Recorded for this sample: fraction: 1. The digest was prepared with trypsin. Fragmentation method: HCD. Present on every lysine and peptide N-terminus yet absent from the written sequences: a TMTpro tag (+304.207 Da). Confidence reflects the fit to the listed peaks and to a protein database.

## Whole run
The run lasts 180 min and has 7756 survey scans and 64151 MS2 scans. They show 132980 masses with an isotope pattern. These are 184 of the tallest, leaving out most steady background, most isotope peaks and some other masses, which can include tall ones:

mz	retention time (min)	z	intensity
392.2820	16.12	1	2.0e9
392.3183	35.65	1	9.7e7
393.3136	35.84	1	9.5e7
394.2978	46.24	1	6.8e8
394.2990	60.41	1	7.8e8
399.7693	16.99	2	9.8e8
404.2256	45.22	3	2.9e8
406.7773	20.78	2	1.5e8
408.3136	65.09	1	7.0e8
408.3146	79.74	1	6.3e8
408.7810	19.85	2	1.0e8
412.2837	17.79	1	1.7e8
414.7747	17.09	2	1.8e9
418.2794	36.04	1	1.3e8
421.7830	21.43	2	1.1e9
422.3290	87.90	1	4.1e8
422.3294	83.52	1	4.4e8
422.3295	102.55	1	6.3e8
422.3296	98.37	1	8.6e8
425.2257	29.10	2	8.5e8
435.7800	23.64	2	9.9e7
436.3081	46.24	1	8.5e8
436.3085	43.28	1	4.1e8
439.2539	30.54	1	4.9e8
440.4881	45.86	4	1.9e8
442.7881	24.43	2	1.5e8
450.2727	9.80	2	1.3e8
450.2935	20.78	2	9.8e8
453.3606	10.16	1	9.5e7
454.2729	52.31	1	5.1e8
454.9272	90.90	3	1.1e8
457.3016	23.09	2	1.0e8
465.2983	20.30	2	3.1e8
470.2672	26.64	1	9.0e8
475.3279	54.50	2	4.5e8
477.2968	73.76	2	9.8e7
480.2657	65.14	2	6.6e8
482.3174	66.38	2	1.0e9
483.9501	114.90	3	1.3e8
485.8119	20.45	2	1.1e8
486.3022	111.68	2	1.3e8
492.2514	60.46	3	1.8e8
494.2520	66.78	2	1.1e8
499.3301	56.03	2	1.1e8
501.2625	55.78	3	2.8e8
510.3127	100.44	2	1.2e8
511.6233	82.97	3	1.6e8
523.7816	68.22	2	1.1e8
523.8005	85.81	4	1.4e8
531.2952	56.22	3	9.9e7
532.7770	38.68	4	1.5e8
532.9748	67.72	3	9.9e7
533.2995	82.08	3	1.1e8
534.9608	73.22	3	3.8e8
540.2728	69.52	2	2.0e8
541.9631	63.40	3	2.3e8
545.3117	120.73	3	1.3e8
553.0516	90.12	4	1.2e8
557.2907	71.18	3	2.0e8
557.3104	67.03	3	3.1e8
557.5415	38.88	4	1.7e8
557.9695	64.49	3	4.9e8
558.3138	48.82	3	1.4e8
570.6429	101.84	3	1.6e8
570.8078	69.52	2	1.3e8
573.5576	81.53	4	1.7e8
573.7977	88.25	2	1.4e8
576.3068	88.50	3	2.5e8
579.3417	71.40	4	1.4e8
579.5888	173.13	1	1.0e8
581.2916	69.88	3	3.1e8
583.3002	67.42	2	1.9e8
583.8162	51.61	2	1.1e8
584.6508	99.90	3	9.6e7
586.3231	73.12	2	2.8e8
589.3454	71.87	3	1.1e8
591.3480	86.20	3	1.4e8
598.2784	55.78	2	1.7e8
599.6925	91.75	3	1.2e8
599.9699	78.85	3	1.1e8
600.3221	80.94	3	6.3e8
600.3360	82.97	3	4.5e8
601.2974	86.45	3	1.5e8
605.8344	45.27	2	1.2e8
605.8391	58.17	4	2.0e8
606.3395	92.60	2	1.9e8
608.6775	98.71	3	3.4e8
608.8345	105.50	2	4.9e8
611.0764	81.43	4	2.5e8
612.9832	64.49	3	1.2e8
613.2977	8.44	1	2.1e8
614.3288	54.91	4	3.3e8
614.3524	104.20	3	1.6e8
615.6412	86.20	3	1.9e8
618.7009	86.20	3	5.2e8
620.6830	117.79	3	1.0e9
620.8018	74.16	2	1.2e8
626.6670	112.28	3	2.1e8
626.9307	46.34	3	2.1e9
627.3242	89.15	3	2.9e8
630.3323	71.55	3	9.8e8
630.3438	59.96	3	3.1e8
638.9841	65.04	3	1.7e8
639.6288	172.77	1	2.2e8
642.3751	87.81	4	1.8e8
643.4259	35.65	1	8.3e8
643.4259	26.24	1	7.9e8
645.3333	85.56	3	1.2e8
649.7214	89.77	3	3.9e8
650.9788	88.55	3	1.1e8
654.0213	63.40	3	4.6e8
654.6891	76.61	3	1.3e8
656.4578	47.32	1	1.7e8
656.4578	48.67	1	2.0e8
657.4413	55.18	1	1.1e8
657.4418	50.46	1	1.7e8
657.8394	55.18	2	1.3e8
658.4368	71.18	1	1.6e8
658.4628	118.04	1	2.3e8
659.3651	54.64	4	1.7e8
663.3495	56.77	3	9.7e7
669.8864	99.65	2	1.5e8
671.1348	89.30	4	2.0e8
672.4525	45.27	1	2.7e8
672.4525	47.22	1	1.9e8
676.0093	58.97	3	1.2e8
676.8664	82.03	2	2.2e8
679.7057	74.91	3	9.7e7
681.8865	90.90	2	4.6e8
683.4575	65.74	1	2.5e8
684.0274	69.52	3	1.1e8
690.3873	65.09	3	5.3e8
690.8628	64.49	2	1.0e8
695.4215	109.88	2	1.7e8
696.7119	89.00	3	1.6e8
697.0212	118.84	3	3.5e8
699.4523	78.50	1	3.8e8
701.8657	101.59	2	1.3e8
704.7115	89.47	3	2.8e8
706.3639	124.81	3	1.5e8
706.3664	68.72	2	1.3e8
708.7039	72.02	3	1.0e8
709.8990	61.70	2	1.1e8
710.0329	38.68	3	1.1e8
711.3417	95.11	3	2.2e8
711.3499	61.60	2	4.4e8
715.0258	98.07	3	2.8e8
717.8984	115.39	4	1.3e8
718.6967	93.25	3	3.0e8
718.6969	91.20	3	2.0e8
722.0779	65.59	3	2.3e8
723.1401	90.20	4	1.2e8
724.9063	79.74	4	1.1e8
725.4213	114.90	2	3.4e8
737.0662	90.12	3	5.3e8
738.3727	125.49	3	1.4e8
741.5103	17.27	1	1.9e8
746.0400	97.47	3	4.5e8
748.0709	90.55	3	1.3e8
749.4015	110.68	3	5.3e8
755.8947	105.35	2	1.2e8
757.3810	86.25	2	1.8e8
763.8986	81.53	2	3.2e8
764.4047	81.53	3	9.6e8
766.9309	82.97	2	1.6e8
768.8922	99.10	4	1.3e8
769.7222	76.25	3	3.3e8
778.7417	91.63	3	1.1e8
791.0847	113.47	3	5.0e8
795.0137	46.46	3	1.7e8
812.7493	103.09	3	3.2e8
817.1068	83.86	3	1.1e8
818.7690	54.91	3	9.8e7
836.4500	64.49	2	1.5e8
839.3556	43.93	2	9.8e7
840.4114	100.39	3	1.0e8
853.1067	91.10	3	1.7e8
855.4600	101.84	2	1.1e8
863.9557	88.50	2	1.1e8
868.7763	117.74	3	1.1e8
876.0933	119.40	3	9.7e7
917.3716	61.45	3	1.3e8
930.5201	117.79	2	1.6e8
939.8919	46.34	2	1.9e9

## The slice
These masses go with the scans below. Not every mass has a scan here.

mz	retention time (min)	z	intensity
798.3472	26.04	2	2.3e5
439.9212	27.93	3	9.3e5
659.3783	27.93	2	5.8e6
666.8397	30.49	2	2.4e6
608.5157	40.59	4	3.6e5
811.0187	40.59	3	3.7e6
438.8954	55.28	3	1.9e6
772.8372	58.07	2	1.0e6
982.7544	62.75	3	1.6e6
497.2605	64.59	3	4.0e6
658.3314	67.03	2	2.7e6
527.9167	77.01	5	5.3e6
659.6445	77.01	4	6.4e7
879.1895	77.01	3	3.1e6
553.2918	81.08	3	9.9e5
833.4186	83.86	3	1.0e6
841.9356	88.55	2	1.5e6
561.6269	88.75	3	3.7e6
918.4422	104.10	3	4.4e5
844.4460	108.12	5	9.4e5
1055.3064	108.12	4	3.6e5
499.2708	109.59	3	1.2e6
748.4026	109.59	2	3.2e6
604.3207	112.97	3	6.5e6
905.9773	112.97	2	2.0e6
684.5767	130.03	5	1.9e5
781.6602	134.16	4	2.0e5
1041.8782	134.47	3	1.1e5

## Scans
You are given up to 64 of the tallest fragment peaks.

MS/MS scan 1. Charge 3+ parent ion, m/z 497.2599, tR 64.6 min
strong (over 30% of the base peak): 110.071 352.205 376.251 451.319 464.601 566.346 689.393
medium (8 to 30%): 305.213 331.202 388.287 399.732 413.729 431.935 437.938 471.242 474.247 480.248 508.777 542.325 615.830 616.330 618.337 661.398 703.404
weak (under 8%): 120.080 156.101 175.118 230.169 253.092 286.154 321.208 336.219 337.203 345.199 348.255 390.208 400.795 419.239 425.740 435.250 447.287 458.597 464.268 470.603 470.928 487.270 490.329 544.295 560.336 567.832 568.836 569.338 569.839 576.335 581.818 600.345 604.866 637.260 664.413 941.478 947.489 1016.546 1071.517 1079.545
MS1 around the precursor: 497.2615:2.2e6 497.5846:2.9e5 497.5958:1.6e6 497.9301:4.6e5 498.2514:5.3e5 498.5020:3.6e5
Marked peaks: 110.071 (imm. H); 120.080 (imm. F); 253.092 (int HD); 305.213 (tag ion); 348.255 (a1+); 352.205 (y3++); 376.251 (b1+); 413.729 (b5-H3PO4++); 425.740 (y4++); 451.319 (y1+); 464.601 (parent-H3PO4+++); 471.242 (b6-H3PO4++); 508.777 (y6-H3PO4++); 542.325 (b3-H3PO4+); 566.346 (y2+); 689.393 (b4-H3PO4+); 703.404 (y3+); 941.478 (b6-H3PO4+); 1016.546 (y6-H3PO4+)
Interpretation: APS[Phospho]FHDK [secure]

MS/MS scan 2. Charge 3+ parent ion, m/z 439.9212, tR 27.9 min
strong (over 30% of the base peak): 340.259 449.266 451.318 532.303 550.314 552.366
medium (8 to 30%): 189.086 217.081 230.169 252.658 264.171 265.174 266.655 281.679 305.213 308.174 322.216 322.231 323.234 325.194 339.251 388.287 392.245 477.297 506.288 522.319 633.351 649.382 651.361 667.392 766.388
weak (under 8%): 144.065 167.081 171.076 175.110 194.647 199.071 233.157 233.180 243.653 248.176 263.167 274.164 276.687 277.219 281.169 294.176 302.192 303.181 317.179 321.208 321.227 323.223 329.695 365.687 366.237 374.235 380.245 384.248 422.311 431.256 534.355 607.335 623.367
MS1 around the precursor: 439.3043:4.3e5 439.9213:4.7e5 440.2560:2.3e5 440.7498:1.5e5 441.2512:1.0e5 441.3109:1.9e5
Marked peaks: 189.086 (int TD-CO); 199.071 (int TD-H2O); 217.081 (int TD); 276.687 (y2++); 305.213 (tag ion); 325.194 (y3-H2O++); 392.245 (b1+); 431.256 (b2-H2O+); 449.266 (b2+); 451.318 (y1+); 522.319 (a3+); 532.303 (b3-H2O+); 534.355 (y2-H2O+); 550.314 (b3+); 552.366 (y2+); 623.367 (a4+); 633.351 (b4-H2O+); 649.382 (y3-H2O+); 651.361 (b4+); 667.392 (y3+); 766.388 (b5+)
Interpretation: SGTTDTK [secure]

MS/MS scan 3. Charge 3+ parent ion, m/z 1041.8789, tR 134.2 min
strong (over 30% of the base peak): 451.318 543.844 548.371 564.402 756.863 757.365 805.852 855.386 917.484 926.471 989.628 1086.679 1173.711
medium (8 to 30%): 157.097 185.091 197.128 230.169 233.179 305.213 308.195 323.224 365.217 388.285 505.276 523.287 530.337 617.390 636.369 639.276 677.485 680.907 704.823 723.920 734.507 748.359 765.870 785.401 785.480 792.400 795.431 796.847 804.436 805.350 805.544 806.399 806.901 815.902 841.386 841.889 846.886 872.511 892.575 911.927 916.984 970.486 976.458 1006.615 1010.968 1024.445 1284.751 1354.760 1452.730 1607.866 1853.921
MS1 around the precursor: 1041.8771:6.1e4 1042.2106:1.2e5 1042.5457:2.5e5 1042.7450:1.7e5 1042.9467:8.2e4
Marked peaks: 157.097 (int SP-CO); 185.091 (int SP); 305.213 (tag ion); 451.318 (y1+); 523.287 (int PPSAGL); 530.337 (b2-H2O+); 543.844 (y8++); 564.402 (y2+); 639.276 (b9-H2O++); 677.485 (y3+); 704.823 (b10++); 734.507 (y4+); 756.863 (b12-H3PO4++); 757.365 (b12-H3PO4++ isotope); 796.847 (b12-H2O++); 805.544 (y5+); 805.852 (b12++); 806.399 (b13-H3PO4++); 806.901 (b13-H3PO4++ isotope); 855.386 (b13++); 892.575 (y6+); 911.927 (b14++); 970.486 (b16-H3PO4++); 989.628 (y7+); 1010.968 (b16-NH3++); 1086.679 (y8+); 1173.711 (y9+); 1284.751 (y10-NH3+)
Interpretation: RSDSSGGYT[Phospho]LSDVIQSPPSAGLLK [outside chance]; else RSDSS[Phospho]GGYTLSDVIQSPPSAGLLK [outside chance]; else RS[Phospho]DSSGGYTLSDVIQSPPSAGLLK [outside chance]; else RSDS[Phospho]SGGYTLSDVIQSPPSAGLLK [outside chance]
The doubt is over which residue is modified.

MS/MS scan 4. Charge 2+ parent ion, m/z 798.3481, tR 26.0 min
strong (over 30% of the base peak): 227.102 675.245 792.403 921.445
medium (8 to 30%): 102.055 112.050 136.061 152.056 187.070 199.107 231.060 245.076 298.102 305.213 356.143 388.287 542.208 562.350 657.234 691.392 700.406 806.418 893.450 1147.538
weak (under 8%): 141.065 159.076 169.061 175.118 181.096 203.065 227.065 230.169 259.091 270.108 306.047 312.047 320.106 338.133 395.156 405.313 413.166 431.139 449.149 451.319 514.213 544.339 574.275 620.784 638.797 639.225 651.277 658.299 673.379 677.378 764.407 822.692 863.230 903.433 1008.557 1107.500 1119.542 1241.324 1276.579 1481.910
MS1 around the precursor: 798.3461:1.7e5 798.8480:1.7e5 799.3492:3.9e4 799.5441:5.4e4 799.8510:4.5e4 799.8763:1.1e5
Marked peaks: 102.055 (imm. E); 175.118 (y1+); 305.213 (tag ion); 544.339 (b3-H2O+); 562.350 (b3+); 657.234 (y4-H2O+); 675.245 (y4+); 677.378 (b4+); 764.407 (a5+); 792.403 (b5+); 893.450 (a6+); 903.433 (b6-H2O+); 921.445 (b6+)
Interpretation: LSGDDEEY[Phospho]QR [probable]

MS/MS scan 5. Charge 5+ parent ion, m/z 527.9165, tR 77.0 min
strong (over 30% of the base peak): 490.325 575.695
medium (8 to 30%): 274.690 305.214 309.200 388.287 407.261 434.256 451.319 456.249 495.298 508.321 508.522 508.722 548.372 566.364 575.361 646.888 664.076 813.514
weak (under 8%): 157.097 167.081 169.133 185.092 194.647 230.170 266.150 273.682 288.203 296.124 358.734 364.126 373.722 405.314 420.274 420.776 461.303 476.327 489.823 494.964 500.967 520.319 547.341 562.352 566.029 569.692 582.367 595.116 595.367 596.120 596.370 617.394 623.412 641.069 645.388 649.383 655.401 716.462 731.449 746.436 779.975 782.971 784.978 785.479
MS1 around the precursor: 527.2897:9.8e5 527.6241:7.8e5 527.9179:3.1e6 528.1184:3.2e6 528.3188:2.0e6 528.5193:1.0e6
Marked peaks: 157.097 (int PS-CO); 167.081 (int PS-H2O); 185.092 (int PS); 274.690 (y2++); 305.214 (tag ion); 309.200 (y3-H3PO4++); 358.734 (y4-H3PO4++); 364.126 (int PVS[Phospho]); 407.261 (y5-H3PO4++); 434.256 (b1+); 451.319 (y1+); 456.249 (y5++); 490.325 (b3++); 508.321 (parent-H3PO4^5); 508.522 (parent-H3PO4^5 isotope); 508.722 (parent-H3PO4^5 2nd isotope); 547.341 (b2+); 548.372 (y2+); 562.352 (int EK); 575.695 (b7+++); 582.367 (b5++); 617.394 (y3-H3PO4+); 623.412 (y6-H3PO4++); 641.069 (b9+++); 646.888 (b6++); 649.383 (int SEK); 716.462 (y4-H3PO4+); 731.449 (y8-H3PO4++); 746.436 (int KPSE); 779.975 (y9-H3PO4++); 813.514 (y5-H3PO4+)
Interpretation: EIKPSEKPVS[Phospho]PK [secure]

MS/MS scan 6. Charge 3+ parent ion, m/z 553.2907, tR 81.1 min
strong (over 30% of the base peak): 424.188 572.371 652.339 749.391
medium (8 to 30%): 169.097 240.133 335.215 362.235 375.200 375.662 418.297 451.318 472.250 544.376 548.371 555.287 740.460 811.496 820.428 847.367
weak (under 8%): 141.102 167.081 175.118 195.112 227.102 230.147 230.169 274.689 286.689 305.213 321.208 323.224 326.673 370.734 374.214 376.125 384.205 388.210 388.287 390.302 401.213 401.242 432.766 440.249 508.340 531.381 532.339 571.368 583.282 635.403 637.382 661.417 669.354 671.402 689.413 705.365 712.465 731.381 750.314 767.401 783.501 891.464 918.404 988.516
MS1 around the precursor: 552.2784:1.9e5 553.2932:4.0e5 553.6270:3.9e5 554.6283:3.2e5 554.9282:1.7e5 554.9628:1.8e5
Marked peaks: 141.102 (int PA-CO); 169.097 (int PA); 175.118 (y1+); 195.112 (int PP); 227.102 (int PE); 240.133 (int PAA); 305.213 (tag ion); 326.673 (y6-H3PO4++); 362.235 (b1+); 375.200 (y7-H3PO4++); 375.662 (y6++); 376.125 (int PPT[Phospho]); 401.213 (y3+); 424.188 (y7++); 472.250 (y4+); 544.376 (a3+); 555.287 (y5-H3PO4+); 572.371 (b3+); 652.339 (y6-H3PO4+); 712.465 (a5+); 740.460 (b5+); 749.391 (y7-H3PO4+); 750.314 (y6+); 783.501 (a6+); 811.496 (b6+); 820.428 (y8-H3PO4+); 847.367 (y7+); 891.464 (y9-H3PO4+); 918.404 (y8+); 988.516 (y10-H3PO4+)
Interpretation: GPLPAAPPT[Phospho]APER [secure]

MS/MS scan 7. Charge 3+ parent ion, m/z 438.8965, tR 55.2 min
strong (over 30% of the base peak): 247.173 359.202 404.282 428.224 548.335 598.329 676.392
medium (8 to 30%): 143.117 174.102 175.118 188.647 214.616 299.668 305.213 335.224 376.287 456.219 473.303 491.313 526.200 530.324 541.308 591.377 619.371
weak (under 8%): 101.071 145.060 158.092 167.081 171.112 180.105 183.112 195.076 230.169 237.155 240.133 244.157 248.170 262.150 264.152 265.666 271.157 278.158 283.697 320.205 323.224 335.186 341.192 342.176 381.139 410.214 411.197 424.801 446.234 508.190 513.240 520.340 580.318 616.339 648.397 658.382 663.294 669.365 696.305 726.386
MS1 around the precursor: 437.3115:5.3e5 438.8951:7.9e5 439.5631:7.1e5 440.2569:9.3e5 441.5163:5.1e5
Marked peaks: 143.117 (int GL-CO); 145.060 (int SG); 158.092 (y1-NH3+); 171.112 (int GL); 175.118 (y1+); 180.105 (y3++); 214.616 (y4-H3PO4++); 262.150 (y2+); 271.157 (y5-H3PO4++); 299.668 (y6-H3PO4++); 305.213 (tag ion); 335.186 (y7-H3PO4++); 341.192 (y3-H2O+); 342.176 (y3-NH3+); 359.202 (y3+); 376.287 (a1+); 404.282 (b1+); 428.224 (y4-H3PO4+); 473.303 (b2-H2O+); 491.313 (b2+); 508.190 (y4-H2O+); 520.340 (a3+); 526.200 (y4+); 530.324 (b3-H2O+); 541.308 (y5-H3PO4+); 548.335 (b3+); 591.377 (a4+); 598.329 (y6-H3PO4+); 619.371 (b4+); 648.397 (a5+); 658.382 (b5-H2O+); 669.365 (y7-H3PO4+); 676.392 (b5+); 696.305 (y6+); 726.386 (y8-H3PO4+)
Interpretation: VSGAGLS[Phospho]PSR [secure]

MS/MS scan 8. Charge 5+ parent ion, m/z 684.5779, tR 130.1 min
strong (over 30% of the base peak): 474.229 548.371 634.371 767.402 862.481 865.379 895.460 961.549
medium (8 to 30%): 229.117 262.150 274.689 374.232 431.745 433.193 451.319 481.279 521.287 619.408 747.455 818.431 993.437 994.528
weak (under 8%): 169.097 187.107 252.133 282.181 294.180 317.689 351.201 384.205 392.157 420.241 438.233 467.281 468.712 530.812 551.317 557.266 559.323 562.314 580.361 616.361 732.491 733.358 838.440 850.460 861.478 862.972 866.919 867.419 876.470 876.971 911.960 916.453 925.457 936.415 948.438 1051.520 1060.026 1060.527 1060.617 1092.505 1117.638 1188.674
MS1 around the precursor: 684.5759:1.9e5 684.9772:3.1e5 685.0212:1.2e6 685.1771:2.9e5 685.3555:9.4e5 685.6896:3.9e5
Marked peaks: 274.689 (y2++); 451.319 (y1+); 548.371 (y2+); 562.314 (b2+); 619.408 (y3+); 732.491 (y4+); 733.358 (b10++); 818.431 (b5+); 866.919 (b13-H2O++); 867.419 (b13-H2O++ isotope); 876.470 (b14-H3PO4++); 876.971 (b14-H3PO4++ isotope); 916.453 (b14-H2O++); 925.457 (b14++); 1051.520 (b17-NH3++); 1060.026 (b17++); 1060.527 (b17++ isotope)
Interpretation: QEAGQIS[Phospho]PNRPTSVPTAPALSSIIAPK [favoured]

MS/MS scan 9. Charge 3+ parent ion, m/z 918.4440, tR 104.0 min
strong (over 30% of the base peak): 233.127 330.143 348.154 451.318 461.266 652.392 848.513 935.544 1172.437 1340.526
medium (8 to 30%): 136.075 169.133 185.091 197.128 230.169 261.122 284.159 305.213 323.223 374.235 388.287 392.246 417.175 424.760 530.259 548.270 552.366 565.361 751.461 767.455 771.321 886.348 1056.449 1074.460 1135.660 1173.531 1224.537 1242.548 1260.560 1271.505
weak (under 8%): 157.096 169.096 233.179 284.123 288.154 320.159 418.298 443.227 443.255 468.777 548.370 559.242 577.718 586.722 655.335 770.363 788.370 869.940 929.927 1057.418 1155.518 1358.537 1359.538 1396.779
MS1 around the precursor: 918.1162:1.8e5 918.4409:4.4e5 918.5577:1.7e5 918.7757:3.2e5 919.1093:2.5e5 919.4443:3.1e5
Marked peaks: 136.075 (imm. Y); 157.096 (int SP-CO); 169.133 (int PV-CO); 185.091 (int SP); 197.128 (int PV); 233.127 (int PY-CO); 261.122 (int PY); 284.159 (int VSP); 288.154 (int SLS); 305.213 (tag ion); 330.143 (int SPY-H2O); 348.154 (int SPY); 392.246 (b1+); 424.760 (y5++); 451.318 (y1+); 461.266 (b2-H3PO4+); 548.270 (int PYSLS); 559.242 (b2+); 565.361 (y2+); 652.392 (y3+); 751.461 (y4+); 771.321 (b4+); 788.370 (b5-H3PO4+); 848.513 (y5+); 886.348 (b5+); 935.544 (y6+); 1057.418 (b7+); 1074.460 (b8-H3PO4+); 1135.660 (y8+); 1172.437 (b8+); 1173.531 (b9-H3PO4+); 1260.560 (b10-H3PO4+); 1271.505 (b9+); 1340.526 (b10-H2O+); 1358.537 (b10+); 1359.538 (b10+ isotope)
Interpretation: SS[Phospho]PDDGNDVSPYSLSPVSNK [probable]; else S[Phospho]SPDDGNDVSPYSLSPVSNK [outside chance]
The doubt is over which residue is modified.

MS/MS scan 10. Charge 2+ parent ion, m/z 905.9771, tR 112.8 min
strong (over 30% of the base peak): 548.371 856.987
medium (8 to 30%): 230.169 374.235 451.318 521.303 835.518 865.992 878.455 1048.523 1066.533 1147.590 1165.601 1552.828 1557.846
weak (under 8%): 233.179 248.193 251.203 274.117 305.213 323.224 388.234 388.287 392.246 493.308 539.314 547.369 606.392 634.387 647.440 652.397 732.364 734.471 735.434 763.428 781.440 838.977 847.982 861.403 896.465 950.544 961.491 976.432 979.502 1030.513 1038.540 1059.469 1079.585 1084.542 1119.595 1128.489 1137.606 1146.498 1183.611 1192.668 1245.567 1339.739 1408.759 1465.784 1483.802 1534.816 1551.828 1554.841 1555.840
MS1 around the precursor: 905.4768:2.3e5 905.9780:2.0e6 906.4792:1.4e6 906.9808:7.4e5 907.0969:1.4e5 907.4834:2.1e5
Marked peaks: 305.213 (tag ion); 451.318 (y1+); 521.303 (b2-H3PO4+); 548.371 (y2+); 634.387 (b3-H3PO4+); 647.440 (y3+); 732.364 (b3+); 734.471 (y4+); 763.428 (b4-H3PO4+); 835.518 (y5+); 856.987 (parent-H3PO4++); 861.403 (b4+); 878.455 (b5-H3PO4+); 950.544 (y6+); 976.432 (b5+); 979.502 (b6-H3PO4+); 1059.469 (b6-H2O+); 1066.533 (b7-H3PO4+); 1079.585 (y7+); 1146.498 (b7-H2O+); 1165.601 (b8-H3PO4+); 1192.668 (y8+); 1245.567 (b8-H2O+); 1339.739 (y9+)
Interpretation: S[Phospho]FLEDTSVPK [secure]

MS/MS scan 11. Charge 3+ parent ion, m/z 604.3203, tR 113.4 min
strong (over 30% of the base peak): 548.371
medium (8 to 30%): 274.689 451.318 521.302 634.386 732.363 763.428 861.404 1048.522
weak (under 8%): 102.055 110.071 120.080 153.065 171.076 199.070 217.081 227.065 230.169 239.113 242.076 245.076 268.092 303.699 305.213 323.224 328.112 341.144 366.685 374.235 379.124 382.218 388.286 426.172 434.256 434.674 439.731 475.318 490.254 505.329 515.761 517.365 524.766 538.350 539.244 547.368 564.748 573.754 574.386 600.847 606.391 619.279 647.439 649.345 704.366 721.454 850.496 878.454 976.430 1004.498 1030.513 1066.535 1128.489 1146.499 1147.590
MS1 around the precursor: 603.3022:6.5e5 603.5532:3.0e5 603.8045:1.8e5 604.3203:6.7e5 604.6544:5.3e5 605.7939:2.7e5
The same neutral mass as scan 10, at another charge. Shared peaks include that scan's b3+, b4+, b5+, y1+, y2+ and y3+.
Marked peaks: 102.055 (imm. E); 120.080 (imm. F); 199.070 (int DT-H2O); 217.081 (int DT); 227.065 (int ED-H2O); 245.076 (int ED); 274.689 (y2++); 305.213 (tag ion); 451.318 (y1+); 521.302 (b2-H3PO4+); 548.371 (y2+); 619.279 (b2+); 634.386 (b3-H3PO4+); 647.439 (y3+); 704.366 (a3+); 732.363 (b3+); 763.428 (b4-H3PO4+); 861.404 (b4+); 878.454 (b5-H3PO4+); 976.430 (b5+); 1066.535 (b7-H3PO4+); 1146.499 (b7-H2O+)
Interpretation: S[Phospho]FLEDTSVPK [secure]

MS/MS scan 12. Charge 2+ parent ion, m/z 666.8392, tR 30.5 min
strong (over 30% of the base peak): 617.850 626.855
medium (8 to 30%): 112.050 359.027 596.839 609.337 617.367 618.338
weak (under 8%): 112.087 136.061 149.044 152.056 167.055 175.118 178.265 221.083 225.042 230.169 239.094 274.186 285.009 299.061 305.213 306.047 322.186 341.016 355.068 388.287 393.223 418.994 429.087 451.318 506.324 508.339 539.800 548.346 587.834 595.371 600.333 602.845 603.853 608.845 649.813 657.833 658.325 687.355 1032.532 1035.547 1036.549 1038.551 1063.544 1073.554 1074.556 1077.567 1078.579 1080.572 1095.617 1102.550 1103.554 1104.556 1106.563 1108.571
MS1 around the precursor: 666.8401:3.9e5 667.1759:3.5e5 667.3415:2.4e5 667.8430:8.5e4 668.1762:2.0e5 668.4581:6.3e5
Marked peaks: 112.087 (imm. R-NH3); 175.118 (y1+); 305.213 (tag ion); 322.186 (y2+); 393.223 (y3+); 548.346 (b2+); 617.367 (b3-H3PO4+); 617.850 (parent-H3PO4++); 618.338 (y5+); 657.833 (parent-H2O++); 658.325 (parent-NH3++); 687.355 (a3+)
Interpretation: SRS[Phospho]PQAFR [favoured]

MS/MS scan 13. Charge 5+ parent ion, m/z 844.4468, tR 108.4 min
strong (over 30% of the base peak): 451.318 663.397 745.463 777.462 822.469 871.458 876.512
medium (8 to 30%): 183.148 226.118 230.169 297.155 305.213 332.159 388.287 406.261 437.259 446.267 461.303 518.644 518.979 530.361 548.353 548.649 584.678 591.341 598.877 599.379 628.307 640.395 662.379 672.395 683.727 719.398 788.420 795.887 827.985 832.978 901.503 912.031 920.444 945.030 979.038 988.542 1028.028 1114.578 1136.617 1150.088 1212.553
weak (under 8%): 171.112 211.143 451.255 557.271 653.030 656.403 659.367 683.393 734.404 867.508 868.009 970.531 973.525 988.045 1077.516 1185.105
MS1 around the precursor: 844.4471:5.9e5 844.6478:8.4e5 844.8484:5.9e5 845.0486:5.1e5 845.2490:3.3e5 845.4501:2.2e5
Marked peaks: 183.148 (int PI-CO); 211.143 (int PI); 226.118 (int PQ); 297.155 (int PQA); 305.213 (tag ion); 332.159 (int PFS); 406.261 (b1+); 451.318 (y1+); 518.644 (y8+++); 518.979 (y8+++ isotope); 530.361 (int PK); 548.353 (y4++); 557.271 (int PFSPQ); 584.678 (y10+++); 591.341 (b3+); 598.877 (y5++); 599.379 (y5++ isotope); 628.307 (int PFSPQA); 640.395 (y6-CH4SO++); 662.379 (b4+); 663.397 (y3+); 672.395 (y6++); 683.393 (y13+++); 683.727 (y13+++ isotope); 719.398 (b5+); 745.463 (y8-CH4SO++); 777.462 (y8++); 788.420 (b6-H3PO4+); 827.985 (y9++); 867.508 (y10-H2O++); 868.009 (y10-H2O++ isotope); 871.458 (b12-H3PO4++); 876.512 (y10++); 901.503 (b7-H3PO4+); 912.031 (y11++); 920.444 (b12++); 988.542 (b8-H3PO4+); 1077.516 (b15-NH3++); 1185.105 (b18-H3PO4++); 1212.553 (b10-H3PO4+)
Interpretation: TGQAGS[Phospho]LSGS[Phospho]PKPFSPQAPTPIM[Oxidation]TKPDK [probable]

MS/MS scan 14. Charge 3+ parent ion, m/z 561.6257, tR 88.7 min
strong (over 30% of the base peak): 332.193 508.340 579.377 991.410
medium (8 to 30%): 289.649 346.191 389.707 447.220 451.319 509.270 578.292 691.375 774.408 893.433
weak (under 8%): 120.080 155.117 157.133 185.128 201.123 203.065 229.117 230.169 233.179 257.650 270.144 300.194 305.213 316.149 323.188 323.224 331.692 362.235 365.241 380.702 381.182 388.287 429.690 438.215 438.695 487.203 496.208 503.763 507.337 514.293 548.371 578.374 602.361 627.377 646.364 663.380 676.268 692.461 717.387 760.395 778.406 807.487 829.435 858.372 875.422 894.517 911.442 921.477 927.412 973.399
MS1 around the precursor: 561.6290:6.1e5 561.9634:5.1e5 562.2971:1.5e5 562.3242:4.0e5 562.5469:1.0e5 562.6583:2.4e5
Marked peaks: 157.133 (int LA-CO); 185.128 (int LA); 201.123 (int IS); 203.065 (int SD); 229.117 (int DL); 305.213 (tag ion); 316.149 (int ISD); 362.235 (b1+); 451.319 (y1+); 508.340 (y2+); 509.270 (b2+); 578.292 (b3-H3PO4+); 579.377 (y3+); 676.268 (b3+); 691.375 (b4-H3PO4+); 692.461 (y4+); 778.406 (b5-H3PO4+); 807.487 (y5+); 858.372 (b5-H2O+); 893.433 (b6-H3PO4+); 894.517 (y6+); 927.412 (b6-CH4SO+); 973.399 (b6-H2O+); 991.410 (b6+)
Interpretation: GM[Oxidation]S[Phospho]ISDLAGK [secure]

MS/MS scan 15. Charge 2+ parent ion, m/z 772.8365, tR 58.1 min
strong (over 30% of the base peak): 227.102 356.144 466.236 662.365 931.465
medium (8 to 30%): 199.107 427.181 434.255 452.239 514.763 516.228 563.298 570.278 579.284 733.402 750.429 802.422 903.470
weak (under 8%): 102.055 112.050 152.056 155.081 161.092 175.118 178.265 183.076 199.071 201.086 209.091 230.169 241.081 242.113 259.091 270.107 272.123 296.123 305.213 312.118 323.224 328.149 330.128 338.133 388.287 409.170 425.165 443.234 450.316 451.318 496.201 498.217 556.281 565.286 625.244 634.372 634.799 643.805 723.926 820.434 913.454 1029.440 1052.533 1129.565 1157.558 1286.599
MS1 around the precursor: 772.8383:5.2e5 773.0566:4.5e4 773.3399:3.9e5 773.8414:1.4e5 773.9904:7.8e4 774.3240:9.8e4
Marked peaks: 102.055 (imm. E); 161.092 (y2+); 183.076 (int EA-H2O); 199.107 (int EP-CO); 201.086 (int EA); 209.091 (int EP-H2O); 227.102 (int EP); 241.081 (int EE-H2O); 259.091 (int EE); 272.123 (y3-H2O+); 305.213 (tag ion); 312.118 (int EEA-H2O); 330.128 (int EEA); 338.133 (int EPE-H2O); 356.144 (int EPE); 427.181 (int PEEA); 434.255 (b1+); 498.217 (y5-H2O+); 516.228 (y5+); 563.298 (b2+); 634.372 (a3+); 662.365 (b3+); 733.402 (b4+); 802.422 (b5-H3PO4+); 931.465 (b6-H3PO4+); 1029.440 (b6+); 1157.558 (b8-H3PO4+); 1286.599 (b9-H3PO4+)
Interpretation: EEVAS[Phospho]EPEEAA [secure]

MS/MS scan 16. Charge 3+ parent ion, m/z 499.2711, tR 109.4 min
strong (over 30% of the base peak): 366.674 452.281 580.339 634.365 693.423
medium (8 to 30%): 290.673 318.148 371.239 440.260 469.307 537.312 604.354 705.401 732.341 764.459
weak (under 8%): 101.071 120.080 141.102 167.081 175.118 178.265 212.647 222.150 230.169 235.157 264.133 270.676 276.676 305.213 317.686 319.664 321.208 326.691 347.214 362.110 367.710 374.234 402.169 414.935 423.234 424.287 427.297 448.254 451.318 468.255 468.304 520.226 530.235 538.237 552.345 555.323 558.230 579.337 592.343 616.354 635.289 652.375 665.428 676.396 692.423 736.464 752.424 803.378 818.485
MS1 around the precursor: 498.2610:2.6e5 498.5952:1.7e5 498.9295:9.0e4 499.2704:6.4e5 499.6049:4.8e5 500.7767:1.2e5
Marked peaks: 101.071 (imm. Q); 120.080 (imm. F); 175.118 (y1+); 305.213 (tag ion); 317.686 (y6-H3PO4++); 318.148 (y5++); 362.110 (int PPS[Phospho]); 366.674 (y6++); 371.239 (y3+); 424.287 (a1+); 440.260 (y4-H3PO4+); 452.281 (b1+); 520.226 (y4-H2O+); 537.312 (y5-H3PO4+); 538.237 (y4+); 552.345 (a2+); 558.230 (int PPS[Phospho]PV); 580.339 (b2+); 634.365 (y6-H3PO4+); 635.289 (y5+); 665.428 (a3+); 676.396 (b3-NH3+); 693.423 (b3+); 705.401 (y7-H3PO4+); 732.341 (y6+); 736.464 (a4+); 764.459 (b4+); 803.378 (y7+); 818.485 (y8-H3PO4+)
Interpretation: FQLAPPS[Phospho]PVR [secure]

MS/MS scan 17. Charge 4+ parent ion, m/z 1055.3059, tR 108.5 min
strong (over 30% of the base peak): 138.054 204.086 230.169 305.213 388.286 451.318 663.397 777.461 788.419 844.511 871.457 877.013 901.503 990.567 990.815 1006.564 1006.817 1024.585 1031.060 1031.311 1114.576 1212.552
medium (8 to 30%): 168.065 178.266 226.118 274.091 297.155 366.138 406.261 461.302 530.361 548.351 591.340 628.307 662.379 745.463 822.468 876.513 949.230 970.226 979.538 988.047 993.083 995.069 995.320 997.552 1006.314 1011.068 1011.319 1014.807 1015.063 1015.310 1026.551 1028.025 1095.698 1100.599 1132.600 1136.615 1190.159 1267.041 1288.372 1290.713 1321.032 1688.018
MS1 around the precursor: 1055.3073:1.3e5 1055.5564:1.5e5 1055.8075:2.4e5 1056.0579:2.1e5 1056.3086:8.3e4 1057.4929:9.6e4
The same neutral mass as scan 13, at another charge and at about the same time. The peaks in common include scan 13's b1+, b3+, b4+, y1+, y3+, y4++, y8++ and y10++.
Marked peaks: 297.155 (int PQA); 305.213 (tag ion); 406.261 (b1+); 451.318 (y1+); 548.351 (y4++); 591.340 (b3+); 628.307 (int PFSPQA); 662.379 (b4+); 663.397 (y3+); 745.463 (y8-CH4SO++); 777.461 (y8++); 788.419 (b6-H3PO4+); 844.511 (y10-CH4SO++); 871.457 (b12-H3PO4++); 876.513 (y10++); 877.013 (y10++ isotope); 901.503 (b7-H3PO4+); 970.226 (y18+++); 1024.585 (y13++); 1095.698 (y4+); 1190.159 (y16++); 1212.552 (b10-H3PO4+); 1688.018 (y10-CH4SO+)
Interpretation: TGQAGS[Phospho]LSGS[Phospho]PKPFSPQAPTPIM[Oxidation]TKPDK [favoured]; else TGQAGS[Phospho]LS[Phospho]GSPKPFSPQAPTPIM[Oxidation]TKPDK [outside chance]; else TGQAGSLS[Phospho]GS[Phospho]PKPFSPQAPTPIM[Oxidation]TKPDK [outside chance]
The doubt is over which residue is modified.

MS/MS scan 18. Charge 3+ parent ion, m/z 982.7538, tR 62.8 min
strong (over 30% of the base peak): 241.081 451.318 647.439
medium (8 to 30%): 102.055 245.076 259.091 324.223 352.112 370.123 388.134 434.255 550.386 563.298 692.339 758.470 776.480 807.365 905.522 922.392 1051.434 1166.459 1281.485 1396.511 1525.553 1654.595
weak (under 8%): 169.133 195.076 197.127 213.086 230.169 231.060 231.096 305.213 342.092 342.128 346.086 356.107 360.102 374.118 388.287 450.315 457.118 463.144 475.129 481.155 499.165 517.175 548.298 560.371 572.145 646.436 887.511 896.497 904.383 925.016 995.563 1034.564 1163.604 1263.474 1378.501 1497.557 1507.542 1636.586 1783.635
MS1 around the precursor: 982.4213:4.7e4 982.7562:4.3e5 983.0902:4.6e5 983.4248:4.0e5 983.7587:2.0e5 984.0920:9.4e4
Marked peaks: 102.055 (imm. E); 169.133 (int PV-CO); 197.127 (int PV); 231.060 (int DD); 231.096 (int EE-CO); 241.081 (int EE-H2O); 245.076 (int ED); 259.091 (int EE); 305.213 (tag ion); 324.223 (y3++); 342.092 (int EDD-H2O); 346.086 (int DDD); 356.107 (int EED-H2O); 360.102 (int EDD); 370.123 (int EEE-H2O); 374.118 (int EED); 388.134 (int EEE); 434.255 (b1+); 451.318 (y1+); 475.129 (int DDED); 517.175 (int EEEE); 550.386 (y2+); 563.298 (b2+); 647.439 (y3+); 692.339 (b3+); 758.470 (y4-H2O+); 776.480 (y4+); 807.365 (b4+); 887.511 (y5-H2O+); 904.383 (b5-H2O+); 905.522 (y5+); 922.392 (b5+); 1034.564 (y6+); 1051.434 (b6+); 1163.604 (y7+); 1166.459 (b7+); 1263.474 (b8-H2O+); 1281.485 (b8+); 1378.501 (b9-H2O+); 1396.511 (b9+); 1497.557 (a10+); 1507.542 (b10-H2O+); 1525.553 (b10+); 1636.586 (b11-H2O+); 1654.595 (b11+); 1783.635 (b12+)
Interpretation: EEEDDEDDDEEEEEEEPVK [secure]

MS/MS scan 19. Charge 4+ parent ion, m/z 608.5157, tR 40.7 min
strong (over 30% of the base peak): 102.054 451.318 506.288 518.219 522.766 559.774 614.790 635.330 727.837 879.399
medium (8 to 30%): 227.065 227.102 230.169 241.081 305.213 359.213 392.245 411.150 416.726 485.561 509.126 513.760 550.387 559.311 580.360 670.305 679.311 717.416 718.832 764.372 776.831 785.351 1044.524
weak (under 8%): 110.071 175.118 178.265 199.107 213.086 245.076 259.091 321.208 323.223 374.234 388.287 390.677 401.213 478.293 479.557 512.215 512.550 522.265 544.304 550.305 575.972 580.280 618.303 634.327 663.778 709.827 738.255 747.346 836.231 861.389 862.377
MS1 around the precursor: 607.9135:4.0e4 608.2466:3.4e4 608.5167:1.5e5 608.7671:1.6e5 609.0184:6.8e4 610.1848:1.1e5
Marked peaks: 102.054 (imm. E); 110.071 (imm. H); 199.107 (int PE-CO); 213.086 (int DP); 227.065 (int ED-H2O); 227.102 (int PE); 241.081 (int EE-H2O); 245.076 (int ED); 259.091 (int EE); 305.213 (tag ion); 359.213 (y3++); 392.245 (b1+); 416.726 (y4++); 451.318 (y1+); 478.293 (a2+); 506.288 (b2+); 509.126 (int DPES[Phospho]); 513.760 (y6-H2O++); 518.219 (y10+++); 522.766 (y6++); 580.280 (y7++); 580.360 (y2+); 614.790 (y8-H3PO4++); 618.303 (b3-NH3+); 635.330 (b3+); 663.778 (y8++); 679.311 (y9-H3PO4++); 717.416 (y3+); 727.837 (y10-H3PO4++); 747.346 (b4-NH3+); 764.372 (b4+); 776.831 (y10++); 785.351 (y11-H3PO4++); 861.389 (b5-H2O+); 862.377 (b5-NH3+); 879.399 (b5+); 1044.524 (y6+)
Interpretation: SNEEDPES[Phospho]DPDDHEK [secure]

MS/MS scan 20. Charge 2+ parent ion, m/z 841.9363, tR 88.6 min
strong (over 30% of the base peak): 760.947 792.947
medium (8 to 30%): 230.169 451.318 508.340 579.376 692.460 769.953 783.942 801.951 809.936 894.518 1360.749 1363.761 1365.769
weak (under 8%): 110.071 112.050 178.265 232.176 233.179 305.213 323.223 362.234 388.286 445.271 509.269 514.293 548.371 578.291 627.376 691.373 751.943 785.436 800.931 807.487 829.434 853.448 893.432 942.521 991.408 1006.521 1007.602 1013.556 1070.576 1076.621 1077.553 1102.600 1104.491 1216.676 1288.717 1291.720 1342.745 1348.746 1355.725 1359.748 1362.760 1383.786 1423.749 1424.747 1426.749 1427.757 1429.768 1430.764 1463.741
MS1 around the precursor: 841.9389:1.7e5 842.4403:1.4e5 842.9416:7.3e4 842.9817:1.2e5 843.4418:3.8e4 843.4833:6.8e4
Same neutral mass as scan 14, at another charge and at about the same time. Recurring here: scan 14's b2+, b6+, y1+, y2+, y3+, y4+, y5+ and y6+.
Marked peaks: 305.213 (tag ion); 362.234 (b1+); 445.271 (b2-CH4SO+); 451.318 (y1+); 508.340 (y2+); 509.269 (b2+); 578.291 (b3-H3PO4+); 579.376 (y3+); 691.373 (b4-H3PO4+); 692.460 (y4+); 792.947 (parent-H3PO4++); 807.487 (y5+); 809.936 (parent-CH4SO++); 893.432 (b6-H3PO4+); 894.518 (y6+); 991.408 (b6+); 1006.521 (b7-H3PO4+); 1007.602 (y7+); 1076.621 (y8-H3PO4+); 1077.553 (b8-H3PO4+); 1104.491 (b7+)
Interpretation: GM[Oxidation]S[Phospho]ISDLAGK [secure]

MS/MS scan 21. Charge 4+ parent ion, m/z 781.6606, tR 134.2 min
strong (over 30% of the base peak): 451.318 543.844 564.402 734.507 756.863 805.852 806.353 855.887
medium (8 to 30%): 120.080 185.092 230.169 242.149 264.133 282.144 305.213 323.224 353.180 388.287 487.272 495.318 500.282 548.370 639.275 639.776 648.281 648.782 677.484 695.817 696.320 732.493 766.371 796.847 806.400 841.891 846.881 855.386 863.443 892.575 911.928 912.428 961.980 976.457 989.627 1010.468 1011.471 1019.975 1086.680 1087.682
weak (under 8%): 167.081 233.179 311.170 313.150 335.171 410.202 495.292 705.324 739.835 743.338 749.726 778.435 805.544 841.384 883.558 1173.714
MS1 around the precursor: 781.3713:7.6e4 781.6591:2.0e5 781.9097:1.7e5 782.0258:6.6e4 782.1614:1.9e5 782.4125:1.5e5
Marked peaks: 167.081 (int SP-H2O); 185.092 (int SP); 242.149 (int IQ); 264.133 (int SPP-H2O); 282.144 (int SPP); 305.213 (tag ion); 313.150 (int QSP); 353.180 (int PPSA); 410.202 (int QSPP); 451.318 (y1+); 495.318 (y7++); 543.844 (y8++); 564.402 (y2+); 639.275 (b9-H2O++); 639.776 (b9-H2O++ isotope); 648.281 (b9++); 648.782 (b9++ isotope); 677.484 (y3+); 695.817 (b10-H2O++); 696.320 (b10-H2O++ isotope); 734.507 (y4+); 756.863 (b12-H3PO4++); 796.847 (b12-H2O++); 805.544 (y5+); 805.852 (b12++); 806.353 (b12++ isotope); 806.400 (b13-H3PO4++); 855.386 (b13++); 855.887 (b13++ isotope); 892.575 (y6+); 911.928 (b14++); 912.428 (b14++ isotope); 989.627 (y7+); 1010.468 (b16-H2O++); 1086.680 (y8+); 1173.714 (y9+)
Interpretation: RSDSSGGYT[Phospho]LSDVIQSPPSAGLLK [outside chance]; else RSDSS[Phospho]GGYTLSDVIQSPPSAGLLK [outside chance]; else RS[Phospho]DSSGGYTLSDVIQSPPSAGLLK [outside chance]; else RSDS[Phospho]SGGYTLSDVIQSPPSAGLLK [outside chance]
The doubt is over which residue is modified.

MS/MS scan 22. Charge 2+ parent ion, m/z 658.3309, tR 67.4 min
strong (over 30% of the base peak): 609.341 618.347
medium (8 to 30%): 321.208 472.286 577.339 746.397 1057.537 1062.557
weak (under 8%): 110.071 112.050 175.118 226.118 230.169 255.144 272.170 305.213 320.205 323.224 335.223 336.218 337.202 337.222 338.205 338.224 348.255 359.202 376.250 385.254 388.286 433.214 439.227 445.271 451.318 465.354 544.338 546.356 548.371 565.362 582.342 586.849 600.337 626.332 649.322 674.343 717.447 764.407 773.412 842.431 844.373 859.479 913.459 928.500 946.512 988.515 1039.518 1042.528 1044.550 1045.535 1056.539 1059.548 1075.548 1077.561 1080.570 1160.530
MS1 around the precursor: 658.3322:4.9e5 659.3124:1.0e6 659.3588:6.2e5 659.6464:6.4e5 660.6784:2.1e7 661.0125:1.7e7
Marked peaks: 175.118 (y1+); 255.144 (y2-NH3+); 272.170 (y2+); 305.213 (tag ion); 348.255 (a1+); 359.202 (y3+); 376.250 (b1+); 445.271 (b2-H3PO4+); 472.286 (y4+); 544.338 (b3-H3PO4+); 609.341 (parent-H3PO4++); 649.322 (parent-H2O++); 674.343 (y6+); 746.397 (b5-H3PO4+); 773.412 (y7+); 842.431 (y8-H3PO4+); 844.373 (b5+); 859.479 (b6-H3PO4+); 946.512 (b7-H3PO4+)
Interpretation: AS[Phospho]VSDLSPR [secure]

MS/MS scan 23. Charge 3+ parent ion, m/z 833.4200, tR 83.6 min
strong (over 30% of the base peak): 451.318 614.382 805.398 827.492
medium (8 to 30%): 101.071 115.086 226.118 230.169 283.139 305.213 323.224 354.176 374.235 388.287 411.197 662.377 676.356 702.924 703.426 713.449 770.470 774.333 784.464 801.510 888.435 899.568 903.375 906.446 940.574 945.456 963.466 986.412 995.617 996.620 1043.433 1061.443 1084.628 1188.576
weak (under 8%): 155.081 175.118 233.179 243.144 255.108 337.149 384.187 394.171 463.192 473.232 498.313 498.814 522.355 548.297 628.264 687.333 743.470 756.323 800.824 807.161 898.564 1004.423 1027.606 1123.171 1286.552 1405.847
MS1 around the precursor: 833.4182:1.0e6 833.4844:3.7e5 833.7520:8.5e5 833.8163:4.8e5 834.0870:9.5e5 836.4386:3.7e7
Marked peaks: 101.071 (imm. Q); 155.081 (int GP); 226.118 (int PQ); 283.139 (int GPQ); 305.213 (tag ion); 354.176 (int PQQ); 384.187 (int TGPQ); 411.197 (int GPQQ); 451.318 (y1+); 548.297 (b3-H3PO4+); 614.382 (y2+); 628.264 (b3-H2O+); 676.356 (b4-H3PO4+); 713.449 (y3+); 756.323 (b4-H2O+); 770.470 (y4+); 774.333 (b4+); 805.398 (b5-H3PO4+); 827.492 (y5+); 903.375 (b5+); 906.446 (b6-H3PO4+); 940.574 (y6+); 963.466 (b7-H3PO4+); 986.412 (b6-H2O+); 1004.423 (b6+); 1027.606 (y7+); 1043.433 (b7-H2O+); 1061.443 (b7+); 1084.628 (y8+); 1188.576 (b9-H3PO4+); 1286.552 (b9+)
Interpretation: S[Phospho]SSQETGPQQGSLGGVYK [uncertain]; else SS[Phospho]SQETGPQQGSLGGVYK [outside chance]; else SSS[Phospho]QETGPQQGSLGGVYK [outside chance]
The doubt is over which residue is modified.

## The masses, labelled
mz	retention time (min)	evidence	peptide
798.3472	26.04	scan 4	LSGDDEEY[Phospho]QR
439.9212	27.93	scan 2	SGTTDTK
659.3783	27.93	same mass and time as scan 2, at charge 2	SGTTDTK
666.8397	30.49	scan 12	SRS[Phospho]PQAFR (uncertain)
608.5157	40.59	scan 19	SNEEDPES[Phospho]DPDDHEK
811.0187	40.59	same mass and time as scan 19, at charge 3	SNEEDPES[Phospho]DPDDHEK
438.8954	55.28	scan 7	VSGAGLS[Phospho]PSR
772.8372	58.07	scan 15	EEVAS[Phospho]EPEEAA
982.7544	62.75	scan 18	EEEDDEDDDEEEEEEEPVK
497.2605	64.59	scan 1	APS[Phospho]FHDK
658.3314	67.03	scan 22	AS[Phospho]VSDLSPR
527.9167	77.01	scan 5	EIKPSEKPVS[Phospho]PK
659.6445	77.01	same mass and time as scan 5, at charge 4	EIKPSEKPVS[Phospho]PK
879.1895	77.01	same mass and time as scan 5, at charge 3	EIKPSEKPVS[Phospho]PK
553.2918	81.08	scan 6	GPLPAAPPT[Phospho]APER
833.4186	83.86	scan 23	S[Phospho]SSQETGPQQGSLGGVYK (site uncertain)
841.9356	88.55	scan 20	GM[Oxidation]S[Phospho]ISDLAGK
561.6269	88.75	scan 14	GM[Oxidation]S[Phospho]ISDLAGK
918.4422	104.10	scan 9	SS[Phospho]PDDGNDVSPYSLSPVSNK (site uncertain)
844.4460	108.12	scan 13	TGQAGS[Phospho]LSGS[Phospho]PKPFSPQAPTPIM[Oxidation]TKPDK
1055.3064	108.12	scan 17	TGQAGS[Phospho]LSGS[Phospho]PKPFSPQAPTPIM[Oxidation]TKPDK (site uncertain)
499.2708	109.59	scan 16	FQLAPPS[Phospho]PVR
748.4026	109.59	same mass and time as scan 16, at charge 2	FQLAPPS[Phospho]PVR
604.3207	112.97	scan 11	S[Phospho]FLEDTSVPK
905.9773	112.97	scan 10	S[Phospho]FLEDTSVPK
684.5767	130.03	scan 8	QEAGQIS[Phospho]PNRPTSVPTAPALSSIIAPK (uncertain)
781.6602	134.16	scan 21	RSDSSGGYT[Phospho]LSDVIQSPPSAGLLK (site uncertain)
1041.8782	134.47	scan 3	RSDSSGGYT[Phospho]LSDVIQSPPSAGLLK (site uncertain)